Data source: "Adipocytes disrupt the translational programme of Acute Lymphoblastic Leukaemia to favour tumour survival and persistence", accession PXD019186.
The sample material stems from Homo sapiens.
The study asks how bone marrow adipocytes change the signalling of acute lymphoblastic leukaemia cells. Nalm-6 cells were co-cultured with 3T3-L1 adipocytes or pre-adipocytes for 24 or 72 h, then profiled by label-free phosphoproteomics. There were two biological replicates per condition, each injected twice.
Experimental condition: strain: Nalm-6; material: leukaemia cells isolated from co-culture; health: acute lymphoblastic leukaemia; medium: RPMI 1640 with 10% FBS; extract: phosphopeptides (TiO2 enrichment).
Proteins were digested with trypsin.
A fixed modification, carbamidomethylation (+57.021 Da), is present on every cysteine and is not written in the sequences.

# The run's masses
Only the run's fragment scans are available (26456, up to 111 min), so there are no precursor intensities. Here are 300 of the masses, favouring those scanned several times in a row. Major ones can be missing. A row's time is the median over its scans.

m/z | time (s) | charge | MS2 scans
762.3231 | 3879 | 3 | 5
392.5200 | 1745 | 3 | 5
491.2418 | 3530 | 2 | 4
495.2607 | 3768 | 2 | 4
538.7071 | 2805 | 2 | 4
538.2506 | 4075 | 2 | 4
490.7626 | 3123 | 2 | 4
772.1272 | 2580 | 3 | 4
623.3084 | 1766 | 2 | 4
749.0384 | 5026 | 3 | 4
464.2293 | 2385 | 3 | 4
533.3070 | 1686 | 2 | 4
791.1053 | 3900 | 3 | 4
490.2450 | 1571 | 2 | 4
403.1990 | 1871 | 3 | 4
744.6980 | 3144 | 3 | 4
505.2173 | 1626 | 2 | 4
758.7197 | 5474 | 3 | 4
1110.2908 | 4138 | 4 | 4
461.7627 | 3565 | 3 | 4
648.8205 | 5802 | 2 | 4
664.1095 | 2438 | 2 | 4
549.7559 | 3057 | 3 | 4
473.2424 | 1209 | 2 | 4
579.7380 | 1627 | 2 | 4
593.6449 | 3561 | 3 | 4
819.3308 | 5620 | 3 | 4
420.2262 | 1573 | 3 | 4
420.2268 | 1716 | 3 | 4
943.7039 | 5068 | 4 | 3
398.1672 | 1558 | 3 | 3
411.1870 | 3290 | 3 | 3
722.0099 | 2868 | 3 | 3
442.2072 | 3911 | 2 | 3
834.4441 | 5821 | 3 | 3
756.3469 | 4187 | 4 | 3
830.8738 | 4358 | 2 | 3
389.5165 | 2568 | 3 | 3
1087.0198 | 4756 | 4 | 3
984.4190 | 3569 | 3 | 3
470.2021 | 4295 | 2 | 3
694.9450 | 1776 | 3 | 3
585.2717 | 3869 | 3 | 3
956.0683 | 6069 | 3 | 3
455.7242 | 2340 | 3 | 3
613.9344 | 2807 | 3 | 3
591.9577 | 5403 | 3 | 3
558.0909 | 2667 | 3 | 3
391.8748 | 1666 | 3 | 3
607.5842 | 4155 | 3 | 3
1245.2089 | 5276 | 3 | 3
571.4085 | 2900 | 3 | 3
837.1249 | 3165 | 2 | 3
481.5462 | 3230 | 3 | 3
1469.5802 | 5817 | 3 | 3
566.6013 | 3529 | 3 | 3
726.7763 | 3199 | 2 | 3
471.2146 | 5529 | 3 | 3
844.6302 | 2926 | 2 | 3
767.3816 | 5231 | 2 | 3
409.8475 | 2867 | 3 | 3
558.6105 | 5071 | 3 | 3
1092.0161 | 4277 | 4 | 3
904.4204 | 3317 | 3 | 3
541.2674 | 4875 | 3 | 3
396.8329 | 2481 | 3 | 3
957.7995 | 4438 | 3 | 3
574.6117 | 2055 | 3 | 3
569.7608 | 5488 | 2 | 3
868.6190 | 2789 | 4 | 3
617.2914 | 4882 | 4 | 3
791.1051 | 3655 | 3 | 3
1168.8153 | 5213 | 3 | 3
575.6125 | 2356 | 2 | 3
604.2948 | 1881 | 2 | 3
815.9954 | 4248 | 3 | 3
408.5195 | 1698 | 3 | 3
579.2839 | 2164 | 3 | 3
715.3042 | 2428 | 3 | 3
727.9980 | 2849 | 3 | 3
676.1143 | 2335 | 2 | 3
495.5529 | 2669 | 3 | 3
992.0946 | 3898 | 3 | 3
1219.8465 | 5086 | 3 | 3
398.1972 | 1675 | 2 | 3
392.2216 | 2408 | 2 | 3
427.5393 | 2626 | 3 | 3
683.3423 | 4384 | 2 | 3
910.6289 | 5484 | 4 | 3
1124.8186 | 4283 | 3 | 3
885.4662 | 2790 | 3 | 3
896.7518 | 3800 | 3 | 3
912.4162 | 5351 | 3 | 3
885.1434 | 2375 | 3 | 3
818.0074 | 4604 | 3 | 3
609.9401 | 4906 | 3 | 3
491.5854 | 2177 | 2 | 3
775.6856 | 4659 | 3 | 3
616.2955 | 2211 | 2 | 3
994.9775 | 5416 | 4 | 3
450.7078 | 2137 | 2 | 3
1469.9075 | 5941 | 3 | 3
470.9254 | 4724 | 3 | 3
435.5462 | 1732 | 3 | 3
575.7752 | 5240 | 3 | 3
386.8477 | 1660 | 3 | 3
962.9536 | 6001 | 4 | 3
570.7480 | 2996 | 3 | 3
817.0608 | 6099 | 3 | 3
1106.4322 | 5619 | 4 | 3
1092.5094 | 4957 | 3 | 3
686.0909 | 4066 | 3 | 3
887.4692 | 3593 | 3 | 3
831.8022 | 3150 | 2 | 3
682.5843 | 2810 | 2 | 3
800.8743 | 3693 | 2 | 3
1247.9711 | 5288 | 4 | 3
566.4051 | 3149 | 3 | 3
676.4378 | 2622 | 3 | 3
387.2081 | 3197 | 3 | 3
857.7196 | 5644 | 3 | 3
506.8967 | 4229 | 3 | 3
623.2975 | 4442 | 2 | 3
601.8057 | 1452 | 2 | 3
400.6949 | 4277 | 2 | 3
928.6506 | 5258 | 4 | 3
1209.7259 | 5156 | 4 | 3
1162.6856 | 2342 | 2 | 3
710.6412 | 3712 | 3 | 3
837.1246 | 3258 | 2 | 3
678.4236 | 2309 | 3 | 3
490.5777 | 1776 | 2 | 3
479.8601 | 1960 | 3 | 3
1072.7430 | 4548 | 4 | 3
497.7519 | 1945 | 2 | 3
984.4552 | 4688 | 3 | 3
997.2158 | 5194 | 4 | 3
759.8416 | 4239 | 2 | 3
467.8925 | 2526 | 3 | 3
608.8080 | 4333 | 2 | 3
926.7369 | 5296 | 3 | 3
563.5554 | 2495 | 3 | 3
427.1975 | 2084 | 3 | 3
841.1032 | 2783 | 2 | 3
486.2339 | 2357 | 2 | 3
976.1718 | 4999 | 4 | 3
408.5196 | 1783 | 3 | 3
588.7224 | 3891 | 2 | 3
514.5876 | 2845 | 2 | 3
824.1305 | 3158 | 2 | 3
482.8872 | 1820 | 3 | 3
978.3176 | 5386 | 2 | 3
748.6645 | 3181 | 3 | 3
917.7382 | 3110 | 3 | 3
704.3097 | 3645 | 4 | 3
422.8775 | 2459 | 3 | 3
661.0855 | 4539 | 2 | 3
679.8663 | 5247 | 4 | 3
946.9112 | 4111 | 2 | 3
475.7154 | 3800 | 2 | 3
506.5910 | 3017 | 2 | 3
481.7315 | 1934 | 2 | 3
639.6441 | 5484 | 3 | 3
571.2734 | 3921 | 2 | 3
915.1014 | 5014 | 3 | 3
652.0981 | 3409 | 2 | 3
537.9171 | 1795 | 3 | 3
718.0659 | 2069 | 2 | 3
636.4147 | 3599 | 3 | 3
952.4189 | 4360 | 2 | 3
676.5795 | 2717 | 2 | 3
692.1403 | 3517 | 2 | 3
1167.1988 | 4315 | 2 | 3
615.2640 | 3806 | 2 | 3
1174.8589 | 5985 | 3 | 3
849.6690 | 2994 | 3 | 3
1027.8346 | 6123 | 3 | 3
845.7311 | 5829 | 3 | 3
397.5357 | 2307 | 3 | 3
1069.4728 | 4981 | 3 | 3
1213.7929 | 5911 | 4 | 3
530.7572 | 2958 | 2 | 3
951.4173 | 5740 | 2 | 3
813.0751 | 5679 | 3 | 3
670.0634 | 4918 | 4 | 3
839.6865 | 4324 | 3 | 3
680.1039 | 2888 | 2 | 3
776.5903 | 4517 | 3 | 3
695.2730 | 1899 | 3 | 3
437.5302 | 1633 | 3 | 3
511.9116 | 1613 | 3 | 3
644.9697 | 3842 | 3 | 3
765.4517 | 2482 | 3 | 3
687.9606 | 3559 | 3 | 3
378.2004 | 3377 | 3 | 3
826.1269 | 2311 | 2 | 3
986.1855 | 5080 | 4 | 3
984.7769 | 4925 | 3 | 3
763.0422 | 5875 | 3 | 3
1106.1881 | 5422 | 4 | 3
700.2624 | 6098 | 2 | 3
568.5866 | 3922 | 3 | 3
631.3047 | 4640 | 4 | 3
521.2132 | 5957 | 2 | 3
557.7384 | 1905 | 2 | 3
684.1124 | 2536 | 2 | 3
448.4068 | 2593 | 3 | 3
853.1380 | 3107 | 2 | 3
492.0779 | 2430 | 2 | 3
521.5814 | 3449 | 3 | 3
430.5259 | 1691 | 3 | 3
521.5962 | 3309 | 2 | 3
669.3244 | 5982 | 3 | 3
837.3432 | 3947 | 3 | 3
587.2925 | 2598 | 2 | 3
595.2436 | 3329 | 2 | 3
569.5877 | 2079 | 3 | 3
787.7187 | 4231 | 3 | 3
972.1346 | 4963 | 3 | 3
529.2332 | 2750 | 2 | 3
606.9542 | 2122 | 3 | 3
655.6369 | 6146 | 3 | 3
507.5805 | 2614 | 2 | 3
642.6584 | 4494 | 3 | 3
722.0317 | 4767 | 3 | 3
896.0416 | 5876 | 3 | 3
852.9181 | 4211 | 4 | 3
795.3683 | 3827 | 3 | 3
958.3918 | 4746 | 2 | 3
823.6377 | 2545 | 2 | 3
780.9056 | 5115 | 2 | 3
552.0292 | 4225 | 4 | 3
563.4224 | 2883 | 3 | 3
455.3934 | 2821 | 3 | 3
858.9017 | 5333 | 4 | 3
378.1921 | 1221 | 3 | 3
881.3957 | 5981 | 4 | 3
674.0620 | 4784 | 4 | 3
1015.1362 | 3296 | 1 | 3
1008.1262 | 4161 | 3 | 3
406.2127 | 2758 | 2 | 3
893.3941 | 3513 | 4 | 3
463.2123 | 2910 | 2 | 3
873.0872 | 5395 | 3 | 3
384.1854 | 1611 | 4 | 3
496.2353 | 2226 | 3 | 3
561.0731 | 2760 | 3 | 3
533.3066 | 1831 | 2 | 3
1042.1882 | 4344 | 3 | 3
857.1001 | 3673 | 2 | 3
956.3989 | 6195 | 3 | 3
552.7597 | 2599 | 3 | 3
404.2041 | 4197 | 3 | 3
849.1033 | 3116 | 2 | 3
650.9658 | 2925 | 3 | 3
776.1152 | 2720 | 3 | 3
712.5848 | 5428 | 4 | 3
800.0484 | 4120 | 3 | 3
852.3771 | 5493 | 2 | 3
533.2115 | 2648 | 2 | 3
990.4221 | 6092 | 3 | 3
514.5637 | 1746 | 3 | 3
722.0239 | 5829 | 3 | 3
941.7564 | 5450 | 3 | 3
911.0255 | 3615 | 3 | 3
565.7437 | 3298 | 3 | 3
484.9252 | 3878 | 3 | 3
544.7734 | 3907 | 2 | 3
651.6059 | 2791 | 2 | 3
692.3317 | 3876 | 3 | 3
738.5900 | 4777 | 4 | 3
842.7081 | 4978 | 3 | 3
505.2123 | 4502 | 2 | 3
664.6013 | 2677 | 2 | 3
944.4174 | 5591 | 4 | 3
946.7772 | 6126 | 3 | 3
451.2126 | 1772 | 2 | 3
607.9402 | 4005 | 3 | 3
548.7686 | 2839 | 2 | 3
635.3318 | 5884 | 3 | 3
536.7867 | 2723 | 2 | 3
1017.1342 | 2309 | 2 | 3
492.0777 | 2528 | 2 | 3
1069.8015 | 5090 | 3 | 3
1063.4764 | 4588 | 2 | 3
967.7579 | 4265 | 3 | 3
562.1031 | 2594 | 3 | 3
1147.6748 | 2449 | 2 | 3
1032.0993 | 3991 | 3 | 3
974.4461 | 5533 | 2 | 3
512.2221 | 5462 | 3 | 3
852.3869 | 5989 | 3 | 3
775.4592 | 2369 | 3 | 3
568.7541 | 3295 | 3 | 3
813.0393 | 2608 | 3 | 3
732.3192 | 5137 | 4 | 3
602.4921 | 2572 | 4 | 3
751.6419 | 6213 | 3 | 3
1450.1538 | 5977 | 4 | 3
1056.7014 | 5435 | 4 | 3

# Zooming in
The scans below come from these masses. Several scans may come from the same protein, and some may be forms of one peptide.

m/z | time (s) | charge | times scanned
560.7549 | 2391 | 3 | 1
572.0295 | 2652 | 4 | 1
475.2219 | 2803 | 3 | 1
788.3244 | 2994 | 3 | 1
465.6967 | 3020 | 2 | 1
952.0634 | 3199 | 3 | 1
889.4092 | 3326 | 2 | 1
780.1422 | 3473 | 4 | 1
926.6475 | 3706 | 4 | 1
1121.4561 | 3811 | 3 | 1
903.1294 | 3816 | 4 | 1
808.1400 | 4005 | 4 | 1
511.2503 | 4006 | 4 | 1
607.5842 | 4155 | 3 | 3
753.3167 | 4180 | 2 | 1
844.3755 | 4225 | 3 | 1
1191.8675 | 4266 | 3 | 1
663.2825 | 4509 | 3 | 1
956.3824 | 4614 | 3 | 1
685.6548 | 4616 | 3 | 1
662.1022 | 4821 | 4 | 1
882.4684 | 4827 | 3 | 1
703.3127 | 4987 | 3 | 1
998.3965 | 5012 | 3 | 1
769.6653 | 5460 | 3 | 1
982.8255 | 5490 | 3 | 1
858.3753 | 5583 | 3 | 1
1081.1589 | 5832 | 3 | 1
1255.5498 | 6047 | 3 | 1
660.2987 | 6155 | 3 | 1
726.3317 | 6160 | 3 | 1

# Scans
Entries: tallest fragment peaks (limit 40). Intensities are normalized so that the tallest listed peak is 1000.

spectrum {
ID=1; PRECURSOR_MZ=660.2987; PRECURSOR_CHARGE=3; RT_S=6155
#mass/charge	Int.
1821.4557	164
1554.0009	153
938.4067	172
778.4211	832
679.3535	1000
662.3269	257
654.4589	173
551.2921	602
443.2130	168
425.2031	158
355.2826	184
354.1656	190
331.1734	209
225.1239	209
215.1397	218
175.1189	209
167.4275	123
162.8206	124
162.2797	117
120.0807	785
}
What it could be:
#1 EIEAIES[Phospho]DSFVQQTFR - weak
#2 EIEAIESDS[Phospho]FVQQTFR - very weak
The fragments leave the site open.
Source protein: Serine/Arginine-related protein 53 (RSRC1, Q96IZ7)
Ion assignments (first sequence):
679.35 → y5
778.42 → y6
120.08 → Imm-F
551.29 → y4
662.33 → y5-NH3
215.14 → a2
331.17 → y5-H2O^2+
175.12 → y1
225.12 → b2-H2O
354.17 → b3-H2O
443.21 → b4
425.20 → b4-H2O

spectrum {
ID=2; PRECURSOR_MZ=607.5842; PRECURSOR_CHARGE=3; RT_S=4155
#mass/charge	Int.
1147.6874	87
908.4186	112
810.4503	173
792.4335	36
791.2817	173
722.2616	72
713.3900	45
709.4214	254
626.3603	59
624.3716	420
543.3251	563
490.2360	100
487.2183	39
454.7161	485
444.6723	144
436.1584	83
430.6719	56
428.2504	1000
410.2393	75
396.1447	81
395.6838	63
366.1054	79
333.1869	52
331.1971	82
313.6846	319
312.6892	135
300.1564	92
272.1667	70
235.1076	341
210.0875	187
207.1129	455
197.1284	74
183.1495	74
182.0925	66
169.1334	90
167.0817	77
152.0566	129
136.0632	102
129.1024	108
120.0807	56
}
What it could be:
#1 S[Phospho]QSRS[Phospho]NS[Phospho]PLPVPPSK - very weak
#2 S[Phospho]QS[Phospho]RSNS[Phospho]PLPVPPSK - very weak
#3 SQS[Phospho]RS[Phospho]NS[Phospho]PLPVPPSK - very weak
The fragments leave the site open.
Source protein: Serine/arginine-rich splicing factor 6 (SRSF6, Q13247), if the peptide is right
Ion assignments (first sequence):
428.25 → y4
624.37 → y6
312.69 → y6^2+
129.10 → y1-H2O
331.20 → y3
410.24 → y4-H2O
722.26 → b6-H3PO4

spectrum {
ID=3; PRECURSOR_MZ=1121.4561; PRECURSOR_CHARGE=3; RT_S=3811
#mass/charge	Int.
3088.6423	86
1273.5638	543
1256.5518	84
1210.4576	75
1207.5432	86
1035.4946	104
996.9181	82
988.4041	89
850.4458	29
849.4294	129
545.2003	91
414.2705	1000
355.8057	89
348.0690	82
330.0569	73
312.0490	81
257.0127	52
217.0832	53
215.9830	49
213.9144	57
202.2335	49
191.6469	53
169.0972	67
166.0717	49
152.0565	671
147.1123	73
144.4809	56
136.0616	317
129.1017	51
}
What it could be:
#1 KQEAQNEQTSEPSNMDGNS[Phospho]GDADCFQPAVK - very weak
#2 KQEAQNEQTSEPS[Phospho]NMDGNSGDADCFQPAVK - very weak
The fragments leave the site open.
Source protein: General transcription factor IIH subunit 1 (GTF2H1, P32780), if the peptide is right
Ion assignments (first sequence):
414.27 → y4
1273.56 → b11
849.43 → y7
1035.49 → y9
545.20 → internal PSNMD
1207.54 → y11
1256.55 → b11-NH3
147.11 → y1
169.10 → internal PA
217.08 → internal SE
129.10 → y1-H2O

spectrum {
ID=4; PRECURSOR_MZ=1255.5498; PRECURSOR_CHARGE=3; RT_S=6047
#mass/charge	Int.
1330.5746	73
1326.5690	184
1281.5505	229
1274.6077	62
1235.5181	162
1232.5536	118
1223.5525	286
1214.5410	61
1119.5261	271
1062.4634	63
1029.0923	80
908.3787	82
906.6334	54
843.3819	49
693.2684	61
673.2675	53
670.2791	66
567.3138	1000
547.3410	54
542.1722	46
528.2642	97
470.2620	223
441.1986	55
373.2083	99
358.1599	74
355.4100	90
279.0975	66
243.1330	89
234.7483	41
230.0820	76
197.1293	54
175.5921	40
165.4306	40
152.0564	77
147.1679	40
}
What it could be:
#1 GLLEDEADYVVPVEDNDENYIHPTESSS[Phospho]PPPEK - weak
#2 GLLEDEADYVVPVEDNDENYIHPTES[Phospho]SSPPPEK - very weak
#3 GLLEDEADYVVPVEDNDENYIHPTESS[Phospho]SPPPEK - very weak
The fragments leave the site open.
Source protein: B-cell linker protein (BLNK, Q8WV28)
Ion assignments (first sequence):
567.31 → y5
470.26 → y4
1235.52 → y11
373.21 → y3
528.26 → b5
243.13 → internal LE
908.38 → y8
358.16 → internal LED
1330.57 → y23^2+
279.10 → internal DY
1274.61 → y12-H3PO4
441.20 → internal PVED
197.13 → internal VP
843.38 → b8

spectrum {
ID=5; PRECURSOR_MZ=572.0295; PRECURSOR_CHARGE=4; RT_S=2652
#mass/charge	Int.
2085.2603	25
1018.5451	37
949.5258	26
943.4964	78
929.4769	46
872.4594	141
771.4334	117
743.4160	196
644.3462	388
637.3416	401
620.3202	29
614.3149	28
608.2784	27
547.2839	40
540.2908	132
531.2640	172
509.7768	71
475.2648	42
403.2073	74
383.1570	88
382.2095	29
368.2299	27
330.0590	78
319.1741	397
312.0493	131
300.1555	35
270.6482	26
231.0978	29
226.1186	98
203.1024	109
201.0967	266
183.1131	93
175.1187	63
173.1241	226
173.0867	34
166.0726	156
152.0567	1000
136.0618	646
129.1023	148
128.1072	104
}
What it could be:
#1 VTENGGSPQGIKS[Phospho]PSKPPGPNR selected as M+1 - strong
Source protein: Ras-responsive element-binding protein 1 (RREB1, Q92766)
Ion assignments:
637.34 → y6
319.17 → y6^2+
872.46 → b18-H3PO4^2+
540.29 → y5
771.43 → y15-H3PO4^2+
183.11 → b2-H2O
509.78 → y10-H3PO4^2+
175.12 → y1
475.26 → y9^2+
547.28 → y15^3+
1018.55 → y10-H3PO4
620.32 → y6-NH3
614.31 → y18^3+
270.65 → y5^2+
949.53 → y9

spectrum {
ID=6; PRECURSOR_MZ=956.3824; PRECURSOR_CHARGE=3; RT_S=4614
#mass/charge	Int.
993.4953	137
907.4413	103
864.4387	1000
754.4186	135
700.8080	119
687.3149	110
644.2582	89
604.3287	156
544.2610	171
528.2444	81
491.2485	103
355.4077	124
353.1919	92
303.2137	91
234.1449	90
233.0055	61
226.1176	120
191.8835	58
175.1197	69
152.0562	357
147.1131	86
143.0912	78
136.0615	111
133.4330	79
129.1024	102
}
What it could be:
#1 LPQQDHT[Phospho]TTTDS[Phospho]EMEEPYLQESK - very weak
#2 LPQQDHTT[Phospho]TTDS[Phospho]EMEEPYLQESK - very weak
#3 LPQQDHTTT[Phospho]TDS[Phospho]EMEEPYLQESK - very weak
#4 LPQQDHTTTT[Phospho]DS[Phospho]EMEEPYLQESK - very weak
The fragments leave the site open.
Source protein: Polyhomeotic-like protein 2 (PHC2, Q8IXK0), if the peptide is right
Ion assignments (first sequence):
864.44 → y7
604.33 → y5
993.50 → y8
226.12 → internal PQ
491.25 → y4
129.10 → y1-H2O
234.14 → y2
147.11 → y1

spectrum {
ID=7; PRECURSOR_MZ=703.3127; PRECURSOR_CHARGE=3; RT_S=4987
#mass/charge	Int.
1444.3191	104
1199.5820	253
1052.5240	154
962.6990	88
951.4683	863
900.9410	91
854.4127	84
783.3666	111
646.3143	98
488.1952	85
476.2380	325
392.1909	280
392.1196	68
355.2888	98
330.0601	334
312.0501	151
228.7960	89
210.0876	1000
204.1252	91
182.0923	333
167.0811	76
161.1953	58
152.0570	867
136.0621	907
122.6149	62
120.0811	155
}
What it could be:
#1 APGLGGDAGSPAPPFHS[Phospho]SSYR - very weak
#2 APGLGGDAGSPAPPFHSS[Phospho]SYR - very weak
#3 APGLGGDAGSPAPPFHSSS[Phospho]YR - very weak
The fragments leave the site open.
Source protein: Papilin (PAPLN, O95428), if the peptide is right
Ion assignments (first sequence):
951.47 → b12
120.08 → Imm-F
783.37 → b10

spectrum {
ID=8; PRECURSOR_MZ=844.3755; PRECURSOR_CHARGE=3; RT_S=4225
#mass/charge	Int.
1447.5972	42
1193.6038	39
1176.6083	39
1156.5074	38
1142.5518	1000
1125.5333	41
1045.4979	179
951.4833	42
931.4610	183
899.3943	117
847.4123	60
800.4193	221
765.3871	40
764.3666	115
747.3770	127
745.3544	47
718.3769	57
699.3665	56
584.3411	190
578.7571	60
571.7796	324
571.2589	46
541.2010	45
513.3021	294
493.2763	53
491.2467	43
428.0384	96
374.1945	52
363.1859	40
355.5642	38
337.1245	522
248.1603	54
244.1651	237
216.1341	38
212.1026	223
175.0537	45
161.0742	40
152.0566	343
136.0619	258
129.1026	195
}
What it could be:
#1 VSKS[Phospho]PS[Phospho]PASTSTVPNMTDAPTAPK - very weak
#2 VSKS[Phospho]PSPASTS[Phospho]TVPNMTDAPTAPK - very weak
#3 VSKSPS[Phospho]PASTS[Phospho]TVPNMTDAPTAPK - very weak
#4 VSKS[Phospho]PSPAS[Phospho]TSTVPNMTDAPTAPK - very weak
The fragments leave the site open.
Source protein: Little elongation complex subunit 2 (ICE2, Q659A1), if the peptide is right
Ion assignments (first sequence):
1142.55 → y11
571.78 → y11^2+
513.30 → y5
244.17 → y2
212.10 → internal PN
800.42 → y8
129.10 → y1-H2O
584.34 → y6
931.46 → y9
1045.50 → y10
699.37 → y7
1125.53 → y11-NH3
216.13 → internal SK

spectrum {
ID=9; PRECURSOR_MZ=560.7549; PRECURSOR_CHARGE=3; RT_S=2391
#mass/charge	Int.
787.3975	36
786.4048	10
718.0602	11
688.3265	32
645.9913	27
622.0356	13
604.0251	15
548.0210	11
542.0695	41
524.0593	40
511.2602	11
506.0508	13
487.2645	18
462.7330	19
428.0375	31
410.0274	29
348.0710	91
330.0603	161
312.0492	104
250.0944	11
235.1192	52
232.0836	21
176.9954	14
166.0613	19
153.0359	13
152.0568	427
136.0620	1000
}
What it could be: unidentified

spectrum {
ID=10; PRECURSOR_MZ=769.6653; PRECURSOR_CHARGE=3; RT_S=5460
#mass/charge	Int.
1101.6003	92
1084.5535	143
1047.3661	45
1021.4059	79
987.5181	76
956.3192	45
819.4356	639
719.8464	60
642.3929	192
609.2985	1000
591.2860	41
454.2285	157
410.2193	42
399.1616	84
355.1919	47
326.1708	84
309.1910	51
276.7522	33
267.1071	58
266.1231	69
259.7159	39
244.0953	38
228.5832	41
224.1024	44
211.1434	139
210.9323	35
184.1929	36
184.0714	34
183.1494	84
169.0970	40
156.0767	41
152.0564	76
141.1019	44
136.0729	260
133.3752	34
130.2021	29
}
What it could be:
#1 STLQDS[Phospho]DEYSNPAPLPLDQH - very weak
#2 S[Phospho]TLQDSDEYSNPAPLPLDQH - very weak
#3 ST[Phospho]LQDSDEYSNPAPLPLDQH - very weak
The fragments leave the site open.
Source protein: Leupaxin (LPXN, O60711)
Ion assignments (first sequence):
609.30 → y5
819.44 → y7
136.07 → Imm-Y
454.23 → internal PLDQ
211.14 → internal PL
326.17 → internal PLD
399.16 → y3
183.15 → internal PL-CO
1021.41 → b9-H3PO4
987.52 → y9
266.12 → y2-H2O
267.11 → y2-NH3
956.32 → b8
141.10 → internal PA-CO
410.22 → y7^2+
591.29 → y5-H2O
156.08 → y1
169.10 → internal PA

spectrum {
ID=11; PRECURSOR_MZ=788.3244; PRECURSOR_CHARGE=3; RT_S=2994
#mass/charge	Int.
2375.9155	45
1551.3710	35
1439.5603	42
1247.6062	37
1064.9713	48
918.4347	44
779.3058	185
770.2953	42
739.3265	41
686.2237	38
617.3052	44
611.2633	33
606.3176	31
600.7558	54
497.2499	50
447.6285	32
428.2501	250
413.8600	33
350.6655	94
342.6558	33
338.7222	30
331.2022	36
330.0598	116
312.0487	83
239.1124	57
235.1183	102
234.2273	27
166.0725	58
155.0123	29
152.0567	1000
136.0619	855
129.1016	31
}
What it could be:
#1 HPVYHPEEGGDEGGSGYS[Phospho]PPSK - weak
#2 HPVYHPEEGGDEGGS[Phospho]GYSPPSK - very weak
The fragments leave the site open.
Source protein: Centrosomal protein of 152 kDa (CEP152, O94986), if the peptide is right
Ion assignments (first sequence):
428.25 → y4
235.12 → b2
600.76 → b11-H2O^2+
497.25 → b4
918.43 → y10-H3PO4
331.20 → y3
129.10 → y1-H2O

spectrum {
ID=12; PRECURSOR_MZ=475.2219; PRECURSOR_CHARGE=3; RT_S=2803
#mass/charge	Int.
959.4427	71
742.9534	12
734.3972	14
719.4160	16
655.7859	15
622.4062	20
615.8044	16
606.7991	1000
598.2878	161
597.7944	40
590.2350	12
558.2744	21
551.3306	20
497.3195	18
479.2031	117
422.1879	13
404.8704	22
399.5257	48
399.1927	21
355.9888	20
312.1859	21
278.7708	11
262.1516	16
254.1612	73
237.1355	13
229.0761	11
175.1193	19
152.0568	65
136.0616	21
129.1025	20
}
What it could be:
#1 IPRPSVS[Phospho]QGCSR - strong
Source protein: CLIP-associating protein 2 (CLASP2, O75122)
Ion assignments:
606.80 → y11-H3PO4^2+
479.20 → y4
254.16 → internal PR
959.44 → y9-H3PO4
558.27 → y10-H3PO4^2+
551.33 → b5
175.12 → y1
262.15 → y2
719.42 → b7-H3PO4
655.79 → y11^2+
590.24 → y5-NH3

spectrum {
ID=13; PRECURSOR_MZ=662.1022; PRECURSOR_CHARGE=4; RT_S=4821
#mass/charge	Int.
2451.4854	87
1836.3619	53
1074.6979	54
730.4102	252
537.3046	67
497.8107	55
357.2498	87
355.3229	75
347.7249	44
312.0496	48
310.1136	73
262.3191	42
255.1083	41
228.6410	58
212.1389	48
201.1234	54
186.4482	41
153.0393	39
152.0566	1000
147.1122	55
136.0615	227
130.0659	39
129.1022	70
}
What it could be:
#1 KT[Phospho]PEVVQSTRPIIEGSISQGTPIK - weak
Source protein: Nuclear receptor corepressor 1 (NCOR1, O75376), if the peptide is right
Ion assignments:
730.41 → y7
357.25 → y3
310.11 → b2
129.10 → y1-H2O
537.30 → b5-H3PO4
147.11 → y1
212.14 → b2-H3PO4

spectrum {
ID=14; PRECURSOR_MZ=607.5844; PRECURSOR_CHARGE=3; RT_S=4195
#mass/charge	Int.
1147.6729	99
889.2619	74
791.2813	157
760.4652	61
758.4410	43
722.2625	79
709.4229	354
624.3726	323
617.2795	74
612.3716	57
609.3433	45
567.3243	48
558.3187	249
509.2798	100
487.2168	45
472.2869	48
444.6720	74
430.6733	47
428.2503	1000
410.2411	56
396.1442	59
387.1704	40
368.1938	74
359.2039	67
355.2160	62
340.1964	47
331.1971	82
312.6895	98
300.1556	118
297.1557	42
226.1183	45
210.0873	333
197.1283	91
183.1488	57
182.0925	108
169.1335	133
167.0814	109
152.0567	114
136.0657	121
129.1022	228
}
What it could be:
#1 S[Phospho]QSRS[Phospho]NS[Phospho]PLPVPPSK - very weak
#2 S[Phospho]QS[Phospho]RSNS[Phospho]PLPVPPSK - very weak
#3 SQS[Phospho]RS[Phospho]NS[Phospho]PLPVPPSK - very weak
The fragments leave the site open.
Source protein: Serine/arginine-rich splicing factor 6 (SRSF6, Q13247)
Ion assignments (first sequence):
428.25 → y4
624.37 → y6
129.10 → y1-H2O
509.28 → y10-H3PO4^2+
312.69 → y6^2+
331.20 → y3
722.26 → b6-H3PO4
889.26 → b7-H3PO4
410.24 → y4-H2O

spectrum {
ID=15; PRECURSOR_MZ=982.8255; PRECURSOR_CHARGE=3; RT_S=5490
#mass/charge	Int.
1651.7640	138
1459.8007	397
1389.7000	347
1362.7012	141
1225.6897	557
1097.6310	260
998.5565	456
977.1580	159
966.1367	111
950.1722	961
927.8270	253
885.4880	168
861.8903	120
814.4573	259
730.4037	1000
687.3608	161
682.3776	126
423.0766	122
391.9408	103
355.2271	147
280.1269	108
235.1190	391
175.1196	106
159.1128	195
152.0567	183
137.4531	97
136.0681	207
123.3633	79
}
What it could be:
#1 S[Phospho]PNREWEVLQPAPHQVITNLPEGVR - strong
Source protein: Nuclear receptor corepressor 1 (NCOR1, O75376)
Ion assignments:
730.40 → y13^2+
950.17 → parent-H3PO4^3+
1225.69 → y11
998.56 → y9
1459.80 → y13
235.12 → internal PH
1389.70 → b12-H3PO4
1097.63 → y10
814.46 → y15^2+
885.49 → y8
977.16 → parent-NH3^3+
175.12 → y1

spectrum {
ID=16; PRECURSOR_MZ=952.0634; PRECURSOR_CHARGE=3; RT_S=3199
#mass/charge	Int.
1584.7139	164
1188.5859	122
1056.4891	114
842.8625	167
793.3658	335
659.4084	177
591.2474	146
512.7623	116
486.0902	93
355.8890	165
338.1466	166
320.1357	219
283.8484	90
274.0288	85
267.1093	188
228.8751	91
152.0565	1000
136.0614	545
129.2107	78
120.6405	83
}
What it could be:
#1 HEAPSS[Phospho]PISGQPCGDDQNAS[Phospho]PSKLSK - weak
#2 HEAPS[Phospho]SPISGQPCGDDQNAS[Phospho]PSKLSK - very weak
The fragments leave the site open.
Source protein: Nuclear receptor corepressor 1 (NCOR1, O75376), if the peptide is right
Ion assignments (first sequence):
793.37 → y15-H3PO4^2+
320.14 → b3-H2O
267.11 → b2
659.41 → y6
338.15 → b3
591.25 → b6-H3PO4

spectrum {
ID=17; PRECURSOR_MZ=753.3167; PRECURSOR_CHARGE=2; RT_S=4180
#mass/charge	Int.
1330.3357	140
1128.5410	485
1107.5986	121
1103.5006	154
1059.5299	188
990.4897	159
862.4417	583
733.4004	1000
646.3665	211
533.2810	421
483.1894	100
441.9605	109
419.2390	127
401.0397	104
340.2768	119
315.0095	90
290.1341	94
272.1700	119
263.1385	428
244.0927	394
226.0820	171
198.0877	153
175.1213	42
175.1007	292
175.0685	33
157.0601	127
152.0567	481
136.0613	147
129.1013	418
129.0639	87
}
What it could be:
#1 SSSSS[Phospho]QESLNRPF - weak
#2 SS[Phospho]SSSQESLNRPF - very weak
#3 SSS[Phospho]SSQESLNRPF - very weak
#4 S[Phospho]SSSSQESLNRPF - very weak
The fragments leave the site open.
Source protein: CLIP-associating protein 2 (CLASP2, O75122)
Ion assignments (first sequence):
733.40 → y6
862.44 → y7
263.14 → y2
533.28 → y4
244.09 → b3-H2O
646.37 → y5
1059.53 → y9-H3PO4
990.49 → y8
157.06 → b2-H2O
419.24 → y3
175.07 → b2

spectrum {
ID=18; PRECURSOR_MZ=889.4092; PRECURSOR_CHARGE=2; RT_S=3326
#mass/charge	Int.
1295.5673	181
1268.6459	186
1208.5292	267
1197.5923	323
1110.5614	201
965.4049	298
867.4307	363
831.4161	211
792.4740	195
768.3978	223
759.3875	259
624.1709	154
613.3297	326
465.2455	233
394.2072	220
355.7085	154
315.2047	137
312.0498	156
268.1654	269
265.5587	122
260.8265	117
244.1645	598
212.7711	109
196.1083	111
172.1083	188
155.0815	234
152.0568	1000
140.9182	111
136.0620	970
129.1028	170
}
What it could be:
#1 GSPGLASGSVGQS[Phospho]PNSAPK - strong
Source protein: Scavenger receptor class F member 1 (SCARF1, Q14162)
Ion assignments:
244.16 → y2
867.43 → y9-H3PO4
613.33 → y6
1197.59 → y13-H3PO4
965.40 → y9
268.17 → internal PGL
1208.53 → y12
155.08 → internal PG
465.25 → b6-H2O
768.40 → y17-H3PO4^2+
394.21 → b5-H2O
1110.56 → y12-H3PO4
1295.57 → y13
129.10 → y1-H2O
315.20 → y3

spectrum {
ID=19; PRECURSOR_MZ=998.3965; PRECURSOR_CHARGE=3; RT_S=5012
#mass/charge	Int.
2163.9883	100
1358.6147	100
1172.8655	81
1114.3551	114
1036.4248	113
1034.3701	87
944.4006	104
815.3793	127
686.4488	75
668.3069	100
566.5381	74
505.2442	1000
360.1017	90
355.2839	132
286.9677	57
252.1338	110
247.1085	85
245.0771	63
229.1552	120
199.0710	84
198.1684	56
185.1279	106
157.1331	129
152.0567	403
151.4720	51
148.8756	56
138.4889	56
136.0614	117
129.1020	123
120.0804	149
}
What it could be:
#1 KCEESDSES[Phospho]PATFSTEEPSFYPCTK - very weak
#2 KCEES[Phospho]DSESPATFSTEEPSFYPCTK - very weak
#3 KCEESDS[Phospho]ESPATFSTEEPSFYPCTK - very weak
The fragments leave the site open.
Source protein: Zinc finger protein 644 (ZNF644, Q9H582), if the peptide is right
Ion assignments (first sequence):
505.24 → y4
120.08 → Imm-F
815.38 → y6
129.10 → y1-H2O
1114.36 → b9-H2O
668.31 → y5
1358.61 → y11
1034.37 → b9-H3PO4

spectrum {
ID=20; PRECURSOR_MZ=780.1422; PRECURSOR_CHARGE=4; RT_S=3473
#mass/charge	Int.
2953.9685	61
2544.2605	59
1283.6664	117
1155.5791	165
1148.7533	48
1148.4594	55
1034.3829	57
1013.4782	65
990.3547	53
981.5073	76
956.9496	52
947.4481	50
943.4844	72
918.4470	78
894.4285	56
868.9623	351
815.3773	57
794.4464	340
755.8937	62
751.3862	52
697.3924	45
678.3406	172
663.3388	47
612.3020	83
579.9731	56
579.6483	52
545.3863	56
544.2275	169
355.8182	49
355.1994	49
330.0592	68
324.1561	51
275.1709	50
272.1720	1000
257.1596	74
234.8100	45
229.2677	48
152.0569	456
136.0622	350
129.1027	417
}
What it could be:
#1 KQQQLEEEAAKPPEPEKPVS[Phospho]PPPVEQK - strong
Source protein: Nuclear receptor corepressor 1 (NCOR1, O75376)
Ion assignments:
129.10 → y1-H2O
868.96 → y16-H3PO4^2+
794.45 → y7
1155.58 → b10
1283.67 → b11
612.30 → y16^3+
257.16 → b2
1013.48 → b8
324.16 → internal PPE
275.17 → y2
355.20 → internal PEK
697.39 → y6

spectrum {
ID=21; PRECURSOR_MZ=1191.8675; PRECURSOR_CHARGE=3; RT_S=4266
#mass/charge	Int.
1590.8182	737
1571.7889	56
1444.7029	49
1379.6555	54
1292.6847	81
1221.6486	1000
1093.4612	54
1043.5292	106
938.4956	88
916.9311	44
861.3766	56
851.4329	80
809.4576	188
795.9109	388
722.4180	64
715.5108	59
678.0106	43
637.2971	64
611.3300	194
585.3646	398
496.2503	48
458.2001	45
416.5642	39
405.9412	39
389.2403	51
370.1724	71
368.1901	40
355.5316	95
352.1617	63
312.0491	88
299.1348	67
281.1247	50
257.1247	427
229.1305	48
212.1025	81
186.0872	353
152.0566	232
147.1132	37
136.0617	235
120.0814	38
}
What it could be:
#1 NAAFGQSGGAGSDSNS[Phospho]PGNVQPNSAPSVESHPVLEK - weak
#2 NAAFGQSGGAGSDS[Phospho]NSPGNVQPNSAPSVESHPVLEK - very weak
#3 NAAFGQSGGAGS[Phospho]DSNSPGNVQPNSAPSVESHPVLEK - very weak
#4 NAAFGQS[Phospho]GGAGSDSNSPGNVQPNSAPSVESHPVLEK - very weak
The fragments leave the site open.
Source protein: YTH domain-containing family protein 1 (YTHDF1, Q9BYJ9)
Ion assignments (first sequence):
1221.65 → y11
1590.82 → y15
257.12 → b3
585.36 → y5
795.91 → y15^2+
186.09 → b2
611.33 → y11^2+
809.46 → y7
1043.53 → y20^2+
938.50 → y8
212.10 → internal PN
1292.68 → y12
851.43 → y16-NH3^2+
370.17 → internal PNSA
299.13 → internal PNS
722.42 → y6
637.30 → internal PSVESH
861.38 → b10
389.24 → y3
281.12 → internal PNS-H2O
496.25 → internal PGNVQ
229.13 → a3
120.08 → Imm-F
147.11 → y1

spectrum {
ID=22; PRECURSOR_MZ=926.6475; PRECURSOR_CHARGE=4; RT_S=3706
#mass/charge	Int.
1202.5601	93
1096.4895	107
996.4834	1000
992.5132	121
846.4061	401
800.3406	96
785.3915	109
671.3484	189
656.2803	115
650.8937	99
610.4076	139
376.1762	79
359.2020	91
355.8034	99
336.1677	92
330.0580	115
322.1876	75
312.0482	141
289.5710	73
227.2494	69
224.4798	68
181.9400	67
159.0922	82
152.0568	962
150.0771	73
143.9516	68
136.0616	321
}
What it could be:
#1 TPHYGSQT[Phospho]PLHDGSRT[Phospho]PAQSGAWDPNNPNTPSR - very weak
#2 TPHYGSQT[Phospho]PLHDGSRTPAQS[Phospho]GAWDPNNPNTPSR - very weak
#3 TPHYGSQT[Phospho]PLHDGS[Phospho]RTPAQSGAWDPNNPNTPSR - very weak
#4 TPHYGS[Phospho]QT[Phospho]PLHDGSRTPAQSGAWDPNNPNTPSR - very weak
The fragments leave the site open.
Source protein: Transcription elongation factor SPT5 (SUPT5H, O00267), if the peptide is right
Ion assignments (first sequence):
996.48 → y9
671.35 → y6
785.39 → y7
336.17 → b3
359.20 → y3
159.09 → Imm-W

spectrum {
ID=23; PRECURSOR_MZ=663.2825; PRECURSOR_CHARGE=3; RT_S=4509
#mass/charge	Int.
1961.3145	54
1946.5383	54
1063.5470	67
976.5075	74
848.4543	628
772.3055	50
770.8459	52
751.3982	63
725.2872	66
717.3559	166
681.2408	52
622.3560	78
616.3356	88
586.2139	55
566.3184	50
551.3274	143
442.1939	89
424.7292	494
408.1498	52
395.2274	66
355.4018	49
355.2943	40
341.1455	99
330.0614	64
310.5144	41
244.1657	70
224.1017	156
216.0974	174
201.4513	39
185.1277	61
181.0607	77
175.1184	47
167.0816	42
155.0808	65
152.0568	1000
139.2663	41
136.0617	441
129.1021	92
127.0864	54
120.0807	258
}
What it could be:
#1 SQDADS[Phospho]PGSSGAPENLTFK - moderate
#2 SQDADSPGS[Phospho]SGAPENLTFK - very weak
The fragments leave the site open.
Source protein: Afadin (AFDN, P55196)
Ion assignments (first sequence):
848.45 → y7
424.73 → y7^2+
120.08 → Imm-F
216.10 → b2
341.15 → internal PEN
129.10 → y1-H2O
622.36 → y5
976.51 → y9
1063.55 → y10
395.23 → y3
751.40 → y6
586.21 → b6-H3PO4

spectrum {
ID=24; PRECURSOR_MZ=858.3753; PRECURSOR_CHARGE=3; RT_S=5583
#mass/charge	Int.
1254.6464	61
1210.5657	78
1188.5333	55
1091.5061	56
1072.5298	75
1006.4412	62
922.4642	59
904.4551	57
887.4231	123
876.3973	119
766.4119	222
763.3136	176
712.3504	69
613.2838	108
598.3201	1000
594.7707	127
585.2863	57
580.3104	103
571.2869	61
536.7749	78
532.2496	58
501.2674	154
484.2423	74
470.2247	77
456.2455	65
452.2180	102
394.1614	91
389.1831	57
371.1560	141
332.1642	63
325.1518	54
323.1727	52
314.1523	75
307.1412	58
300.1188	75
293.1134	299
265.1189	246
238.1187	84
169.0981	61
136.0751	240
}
What it could be:
#1 YETPSDAIEVIS[Phospho]PASS[Phospho]PAPPQEK - moderate
#2 YETPSDAIEVIS[Phospho]PAS[Phospho]SPAPPQEK - very weak
The fragments leave the site open.
Source protein: Nuclear receptor corepressor 1 (NCOR1, O75376)
Ion assignments (first sequence):
598.32 → y5
293.11 → b2
265.12 → a2
136.08 → Imm-Y
766.41 → y7
501.27 → y4
371.16 → internal PSDA
594.77 → y11^2+
613.28 → internal PSDAIE
580.31 → y5-H2O
452.22 → internal PPQE
394.16 → b3
300.12 → internal PSD
484.24 → y4-NH3
1006.44 → b9
169.10 → internal PA
922.46 → y9-H3PO4
1188.53 → y11
323.17 → internal PPQ

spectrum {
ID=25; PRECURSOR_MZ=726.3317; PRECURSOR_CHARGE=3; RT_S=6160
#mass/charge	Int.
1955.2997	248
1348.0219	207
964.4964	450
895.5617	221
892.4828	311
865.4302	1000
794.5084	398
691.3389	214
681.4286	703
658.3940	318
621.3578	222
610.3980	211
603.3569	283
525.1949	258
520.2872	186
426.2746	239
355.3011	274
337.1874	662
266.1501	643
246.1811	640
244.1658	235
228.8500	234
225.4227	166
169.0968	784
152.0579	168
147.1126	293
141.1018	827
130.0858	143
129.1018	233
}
What it could be:
#1 APPAPGPASGGS[Phospho]GEVDELFDVK - weak
#2 APPAPGPAS[Phospho]GGSGEVDELFDVK - weak
The fragments leave the site open.
Source protein: Coatomer subunit epsilon (COPE, O14579)
Ion assignments (first sequence):
865.43 → y7
141.10 → a2
169.10 → b2
337.19 → b4
266.15 → b3
246.18 → y2
964.50 → y8
147.11 → y1
129.10 → y1-H2O
621.36 → y5
130.09 → y1-NH3

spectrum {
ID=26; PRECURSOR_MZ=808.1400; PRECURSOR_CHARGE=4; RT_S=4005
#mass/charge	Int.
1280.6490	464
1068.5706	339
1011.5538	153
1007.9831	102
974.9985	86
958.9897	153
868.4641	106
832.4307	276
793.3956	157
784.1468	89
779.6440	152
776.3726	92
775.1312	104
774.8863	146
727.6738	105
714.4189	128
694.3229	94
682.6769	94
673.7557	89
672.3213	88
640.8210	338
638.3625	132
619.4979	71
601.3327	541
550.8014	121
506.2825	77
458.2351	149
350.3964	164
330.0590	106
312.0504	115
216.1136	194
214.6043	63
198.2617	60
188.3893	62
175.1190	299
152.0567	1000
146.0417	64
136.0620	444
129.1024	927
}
What it could be:
#1 QGRPSPTS[Phospho]PVKPSS[Phospho]PASKPDGPAELPLTDR - very weak
#2 QGRPS[Phospho]PTSPVKPSS[Phospho]PASKPDGPAELPLTDR - very weak
#3 QGRPSPTS[Phospho]PVKPS[Phospho]SPASKPDGPAELPLTDR - very weak
#4 QGRPS[Phospho]PTSPVKPS[Phospho]SPASKPDGPAELPLTDR - very weak
The fragments leave the site open.
Source protein: Rap guanine nucleotide exchange factor 1 (RAPGEF1, Q13905), if the peptide is right
Ion assignments (first sequence):
601.33 → y5
1280.65 → y12
1068.57 → y10
640.82 → y12^2+
175.12 → y1
832.43 → y16^2+
793.40 → b8-H3PO4
1011.55 → y9
958.99 → y19-H3PO4^2+
714.42 → y6
1007.98 → y19^2+
672.32 → y19^3+
975.00 → b19-H3PO4^2+
506.28 → y9^2+

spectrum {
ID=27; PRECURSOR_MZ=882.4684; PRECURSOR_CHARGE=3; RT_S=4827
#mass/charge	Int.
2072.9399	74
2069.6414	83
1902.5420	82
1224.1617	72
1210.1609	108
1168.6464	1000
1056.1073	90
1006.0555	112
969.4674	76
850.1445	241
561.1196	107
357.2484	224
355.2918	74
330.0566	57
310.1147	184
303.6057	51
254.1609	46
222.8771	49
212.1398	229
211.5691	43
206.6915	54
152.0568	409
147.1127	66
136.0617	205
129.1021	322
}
What it could be:
#1 KT[Phospho]PEVVQSTRPIIEGSISQGTPIK - weak
Source protein: Nuclear receptor corepressor 1 (NCOR1, O75376), if the peptide is right
Ion assignments:
1168.65 → y22^2+
129.10 → y1-H2O
212.14 → b2-H3PO4
357.25 → y3
310.11 → b2
1006.06 → y19^2+
1210.16 → y23-H3PO4^2+
147.11 → y1
254.16 → internal RP

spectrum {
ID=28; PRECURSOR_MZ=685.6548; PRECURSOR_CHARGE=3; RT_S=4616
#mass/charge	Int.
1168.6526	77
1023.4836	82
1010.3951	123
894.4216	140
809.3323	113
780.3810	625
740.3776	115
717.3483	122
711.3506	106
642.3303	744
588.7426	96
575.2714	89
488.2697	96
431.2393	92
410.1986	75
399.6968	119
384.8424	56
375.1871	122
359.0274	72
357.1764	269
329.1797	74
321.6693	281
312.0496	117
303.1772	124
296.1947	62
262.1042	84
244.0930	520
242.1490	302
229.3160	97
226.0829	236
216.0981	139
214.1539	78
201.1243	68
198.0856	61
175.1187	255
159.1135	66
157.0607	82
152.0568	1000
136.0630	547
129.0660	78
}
What it could be:
#1 SSSLIQLTSQNSS[Phospho]PNQQR - very strong
Source protein: Cleavage and polyadenylation specificity factor subunit 4 (CPSF4, O95639)
Ion assignments:
642.33 → y5
244.09 → b3-H2O
242.15 → internal IQ
321.67 → y5^2+
357.18 → b4-H2O
175.12 → y1
216.10 → internal SQ
303.18 → y2
1010.40 → y8
375.19 → b4
399.70 → y7-H3PO4^2+
809.33 → y6
711.35 → y6-H3PO4
488.27 → b5
431.24 → y3
262.10 → b3
157.06 → b2-H2O
214.15 → internal IQ-CO
201.12 → internal SL
198.09 → internal SQ-H2O

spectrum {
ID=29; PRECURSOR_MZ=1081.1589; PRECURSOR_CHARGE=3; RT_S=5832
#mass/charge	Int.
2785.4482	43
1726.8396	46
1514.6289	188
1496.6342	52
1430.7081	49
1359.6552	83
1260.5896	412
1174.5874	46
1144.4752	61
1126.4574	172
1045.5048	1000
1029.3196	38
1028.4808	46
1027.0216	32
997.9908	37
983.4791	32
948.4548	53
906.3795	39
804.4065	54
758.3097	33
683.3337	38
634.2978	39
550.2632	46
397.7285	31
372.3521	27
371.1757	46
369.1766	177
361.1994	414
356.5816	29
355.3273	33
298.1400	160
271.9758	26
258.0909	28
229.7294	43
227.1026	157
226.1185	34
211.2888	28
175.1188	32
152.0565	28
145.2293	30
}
What it could be:
#1 TPQPGS[Phospho]PSPNTPCLPEAAVSQPGSAVASDWR - very weak
#2 T[Phospho]PQPGSPSPNTPCLPEAAVSQPGSAVASDWR - very weak
#3 TPQPGSPS[Phospho]PNTPCLPEAAVSQPGSAVASDWR - very weak
The fragments leave the site open.
Source protein: Telomere length regulation protein TEL2 homolog (TELO2, Q9Y4R8)
Ion assignments (first sequence):
1045.50 → y10
361.20 → y2
1260.59 → y12
1514.63 → b14
369.18 → internal PEAA
1126.46 → b11-H2O
298.14 → internal PEA
227.10 → internal PE
1359.66 → y13
1144.48 → b11
804.41 → y7
948.45 → y9
1496.63 → b14-H2O
1430.71 → y14
1028.48 → y10-NH3
371.18 → internal PCL
550.26 → b6-H3PO4
634.30 → y5
226.12 → internal PQ
175.12 → y1
258.09 → internal PC

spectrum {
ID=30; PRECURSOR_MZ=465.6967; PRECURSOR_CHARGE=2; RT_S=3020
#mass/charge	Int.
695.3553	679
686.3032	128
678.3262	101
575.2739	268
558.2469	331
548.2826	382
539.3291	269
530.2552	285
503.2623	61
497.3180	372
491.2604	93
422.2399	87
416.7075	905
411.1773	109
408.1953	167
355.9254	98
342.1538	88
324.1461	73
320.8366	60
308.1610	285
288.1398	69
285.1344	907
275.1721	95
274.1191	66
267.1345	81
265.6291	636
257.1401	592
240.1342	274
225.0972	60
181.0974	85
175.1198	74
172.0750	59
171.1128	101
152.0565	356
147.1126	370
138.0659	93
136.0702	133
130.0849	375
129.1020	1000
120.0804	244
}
What it could be:
#1 HFGS[Phospho]FQK - very strong
Source protein: Scavenger receptor class F member 1 (SCARF1, Q14162)
Ion assignments:
129.10 → y1-H2O
285.13 → b2
416.71 → parent-H3PO4^2+
695.36 → y6-H3PO4
257.14 → a2
548.28 → y5-H3PO4
130.08 → y1-NH3
147.11 → y1
558.25 → b5-H3PO4
120.08 → Imm-F
686.30 → b6-H3PO4
411.18 → b4-H3PO4
275.17 → y2
491.26 → y4-H3PO4
342.15 → b3
422.24 → y3
324.15 → b3-H2O

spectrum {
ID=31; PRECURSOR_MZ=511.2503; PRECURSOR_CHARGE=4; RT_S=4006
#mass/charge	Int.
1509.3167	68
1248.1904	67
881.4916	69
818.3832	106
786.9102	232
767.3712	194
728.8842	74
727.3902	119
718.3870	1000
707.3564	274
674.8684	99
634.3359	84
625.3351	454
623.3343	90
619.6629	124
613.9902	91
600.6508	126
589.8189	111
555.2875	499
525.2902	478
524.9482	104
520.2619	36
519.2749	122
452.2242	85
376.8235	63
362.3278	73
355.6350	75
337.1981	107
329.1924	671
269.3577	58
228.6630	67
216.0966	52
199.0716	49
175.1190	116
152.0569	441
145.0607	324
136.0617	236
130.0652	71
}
What it could be:
#1 SGGGLHSVAEGVRLS[Phospho]PEPGR - very strong
Source protein: Box C/D snoRNA protein 1 (ZNHIT6, Q9NWK9)
Ion assignments:
718.39 → y14-H3PO4^2+
329.19 → y3
555.29 → y5
525.29 → y10-H3PO4^2+
625.34 → y12-H3PO4^2+
145.06 → b2
786.91 → y15-H3PO4^2+
767.37 → y14^2+
175.12 → y1
589.82 → y11-H3PO4^2+
674.87 → y13-H3PO4^2+

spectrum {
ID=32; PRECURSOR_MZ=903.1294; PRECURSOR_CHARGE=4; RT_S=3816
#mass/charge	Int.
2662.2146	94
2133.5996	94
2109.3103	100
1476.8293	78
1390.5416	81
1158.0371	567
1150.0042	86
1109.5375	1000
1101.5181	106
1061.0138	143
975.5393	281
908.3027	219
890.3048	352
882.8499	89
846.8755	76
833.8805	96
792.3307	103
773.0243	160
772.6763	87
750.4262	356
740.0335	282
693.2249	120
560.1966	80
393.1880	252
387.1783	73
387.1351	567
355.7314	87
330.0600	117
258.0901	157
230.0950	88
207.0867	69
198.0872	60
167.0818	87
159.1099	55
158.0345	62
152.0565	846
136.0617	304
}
What it could be:
#1 HS[Phospho]SVSDSQPCEPPSVGTEYSQGAS[Phospho]PQPQHQLK - weak
#2 HSS[Phospho]VSDSQPCEPPSVGTEYSQGAS[Phospho]PQPQHQLK - very weak
#3 HSSVS[Phospho]DSQPCEPPSVGTEYSQGAS[Phospho]PQPQHQLK - very weak
#4 HS[Phospho]SVSDSQPCEPPSVGTEYS[Phospho]QGASPQPQHQLK - very weak
The fragments leave the site open.
Source protein: Homeobox protein cut-like 1 (CUX1, P39880), if the peptide is right
Ion assignments (first sequence):
1109.54 → y21-H3PO4^2+
387.14 → internal PCE
750.43 → y6
890.30 → b8-H2O
975.54 → y8
393.19 → b4-H3PO4
908.30 → b8
258.09 → internal PC
1061.01 → y20-H3PO4^2+
693.22 → b6
1101.52 → y20-NH3^2+
230.10 → internal PC-CO
1150.00 → b22-H3PO4^2+
1390.54 → b13-H3PO4
560.20 → b5-H2O
207.09 → b2-H3PO4

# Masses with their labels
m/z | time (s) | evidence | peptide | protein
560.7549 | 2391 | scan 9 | unknown | -
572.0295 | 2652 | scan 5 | VTENGGSPQGIKS[Phospho]PSKPPGPNR selected as M+1 | RREB1
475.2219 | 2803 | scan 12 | IPRPSVS[Phospho]QGCSR | CLASP2
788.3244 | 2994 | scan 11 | HPVYHPEEGGDEGGSGYS[Phospho]PPSK (only a guess) | CEP152, if the peptide is right
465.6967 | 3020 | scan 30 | HFGS[Phospho]FQK | SCARF1
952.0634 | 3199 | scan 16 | HEAPSS[Phospho]PISGQPCGDDQNAS[Phospho]PSKLSK (only a guess) | NCOR1, if the peptide is right
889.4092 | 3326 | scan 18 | GSPGLASGSVGQS[Phospho]PNSAPK | SCARF1
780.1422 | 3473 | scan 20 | KQQQLEEEAAKPPEPEKPVS[Phospho]PPPVEQK | NCOR1
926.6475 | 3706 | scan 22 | TPHYGSQT[Phospho]PLHDGSRT[Phospho]PAQSGAWDPNNPNTPSR (only a guess) | SUPT5H, if the peptide is right
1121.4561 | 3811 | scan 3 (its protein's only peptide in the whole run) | KQEAQNEQTSEPSNMDGNS[Phospho]GDADCFQPAVK (only a guess) | GTF2H1, if the peptide is right (rests on one peptide)
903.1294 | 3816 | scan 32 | HS[Phospho]SVSDSQPCEPPSVGTEYSQGAS[Phospho]PQPQHQLK (only a guess) | CUX1, if the peptide is right
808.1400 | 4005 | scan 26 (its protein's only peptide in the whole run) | QGRPSPTS[Phospho]PVKPSS[Phospho]PASKPDGPAELPLTDR (only a guess) | RAPGEF1, if the peptide is right (rests on one peptide)
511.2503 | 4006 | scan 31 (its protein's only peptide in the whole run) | SGGGLHSVAEGVRLS[Phospho]PEPGR | ZNHIT6 (rests on one peptide)
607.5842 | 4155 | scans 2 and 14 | S[Phospho]QSRS[Phospho]NS[Phospho]PLPVPPSK (site uncertain) | SRSF6
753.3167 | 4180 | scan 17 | SSSSS[Phospho]QESLNRPF (site uncertain) | CLASP2
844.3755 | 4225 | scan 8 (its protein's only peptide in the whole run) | VSKS[Phospho]PS[Phospho]PASTSTVPNMTDAPTAPK (only a guess) | ICE2, if the peptide is right (rests on one peptide)
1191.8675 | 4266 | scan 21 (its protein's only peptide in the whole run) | NAAFGQSGGAGSDSNS[Phospho]PGNVQPNSAPSVESHPVLEK (site uncertain) | YTHDF1 (rests on one peptide)
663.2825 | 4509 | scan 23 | SQDADS[Phospho]PGSSGAPENLTFK (site uncertain) | AFDN
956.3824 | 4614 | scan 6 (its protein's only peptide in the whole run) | LPQQDHT[Phospho]TTTDS[Phospho]EMEEPYLQESK (only a guess) | PHC2, if the peptide is right (rests on one peptide)
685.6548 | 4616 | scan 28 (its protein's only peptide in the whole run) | SSSLIQLTSQNSS[Phospho]PNQQR | CPSF4 (rests on one peptide)
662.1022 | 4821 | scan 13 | KT[Phospho]PEVVQSTRPIIEGSISQGTPIK (uncertain) | NCOR1, if the peptide is right
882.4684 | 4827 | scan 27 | KT[Phospho]PEVVQSTRPIIEGSISQGTPIK (uncertain) | NCOR1, if the peptide is right
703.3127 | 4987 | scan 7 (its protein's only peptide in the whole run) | APGLGGDAGSPAPPFHS[Phospho]SSYR (only a guess) | PAPLN, if the peptide is right (rests on one peptide)
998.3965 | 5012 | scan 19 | KCEESDSES[Phospho]PATFSTEEPSFYPCTK (only a guess) | ZNF644, if the peptide is right
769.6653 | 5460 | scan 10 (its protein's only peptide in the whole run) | STLQDS[Phospho]DEYSNPAPLPLDQH (site uncertain) | LPXN (rests on one peptide)
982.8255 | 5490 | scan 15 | S[Phospho]PNREWEVLQPAPHQVITNLPEGVR | NCOR1
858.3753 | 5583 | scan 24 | YETPSDAIEVIS[Phospho]PASS[Phospho]PAPPQEK (site uncertain) | NCOR1
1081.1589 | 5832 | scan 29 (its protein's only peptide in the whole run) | TPQPGS[Phospho]PSPNTPCLPEAAVSQPGSAVASDWR (site uncertain) | TELO2 (rests on one peptide)
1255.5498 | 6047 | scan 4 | GLLEDEADYVVPVEDNDENYIHPTESSS[Phospho]PPPEK (site uncertain) | BLNK
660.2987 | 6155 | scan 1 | EIEAIES[Phospho]DSFVQQTFR (site uncertain) | RSRC1
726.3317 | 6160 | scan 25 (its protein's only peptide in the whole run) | APPAPGPASGGS[Phospho]GEVDELFDVK (site uncertain) | COPE (rests on one peptide)

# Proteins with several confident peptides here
- Scans 12 and 17: 2 peptides of CLIP-associating protein 2 (CLASP2, O75122). These scans cover residues 323-335 and 519-530 of its 1294 residues.
- Scans 15, 20 and 24: 3 peptides of Nuclear receptor corepressor 1 (NCOR1, O75376). These scans cover residues 205-231, 999-1023 and 1966-1988 of its 2440 residues. Scans 13, 16 and 27 may belong here too.
- Scans 18 and 30: 2 peptides of Scavenger receptor class F member 1 (SCARF1, Q14162). These scans cover residues 711-717 and 741-759 of its 830 residues.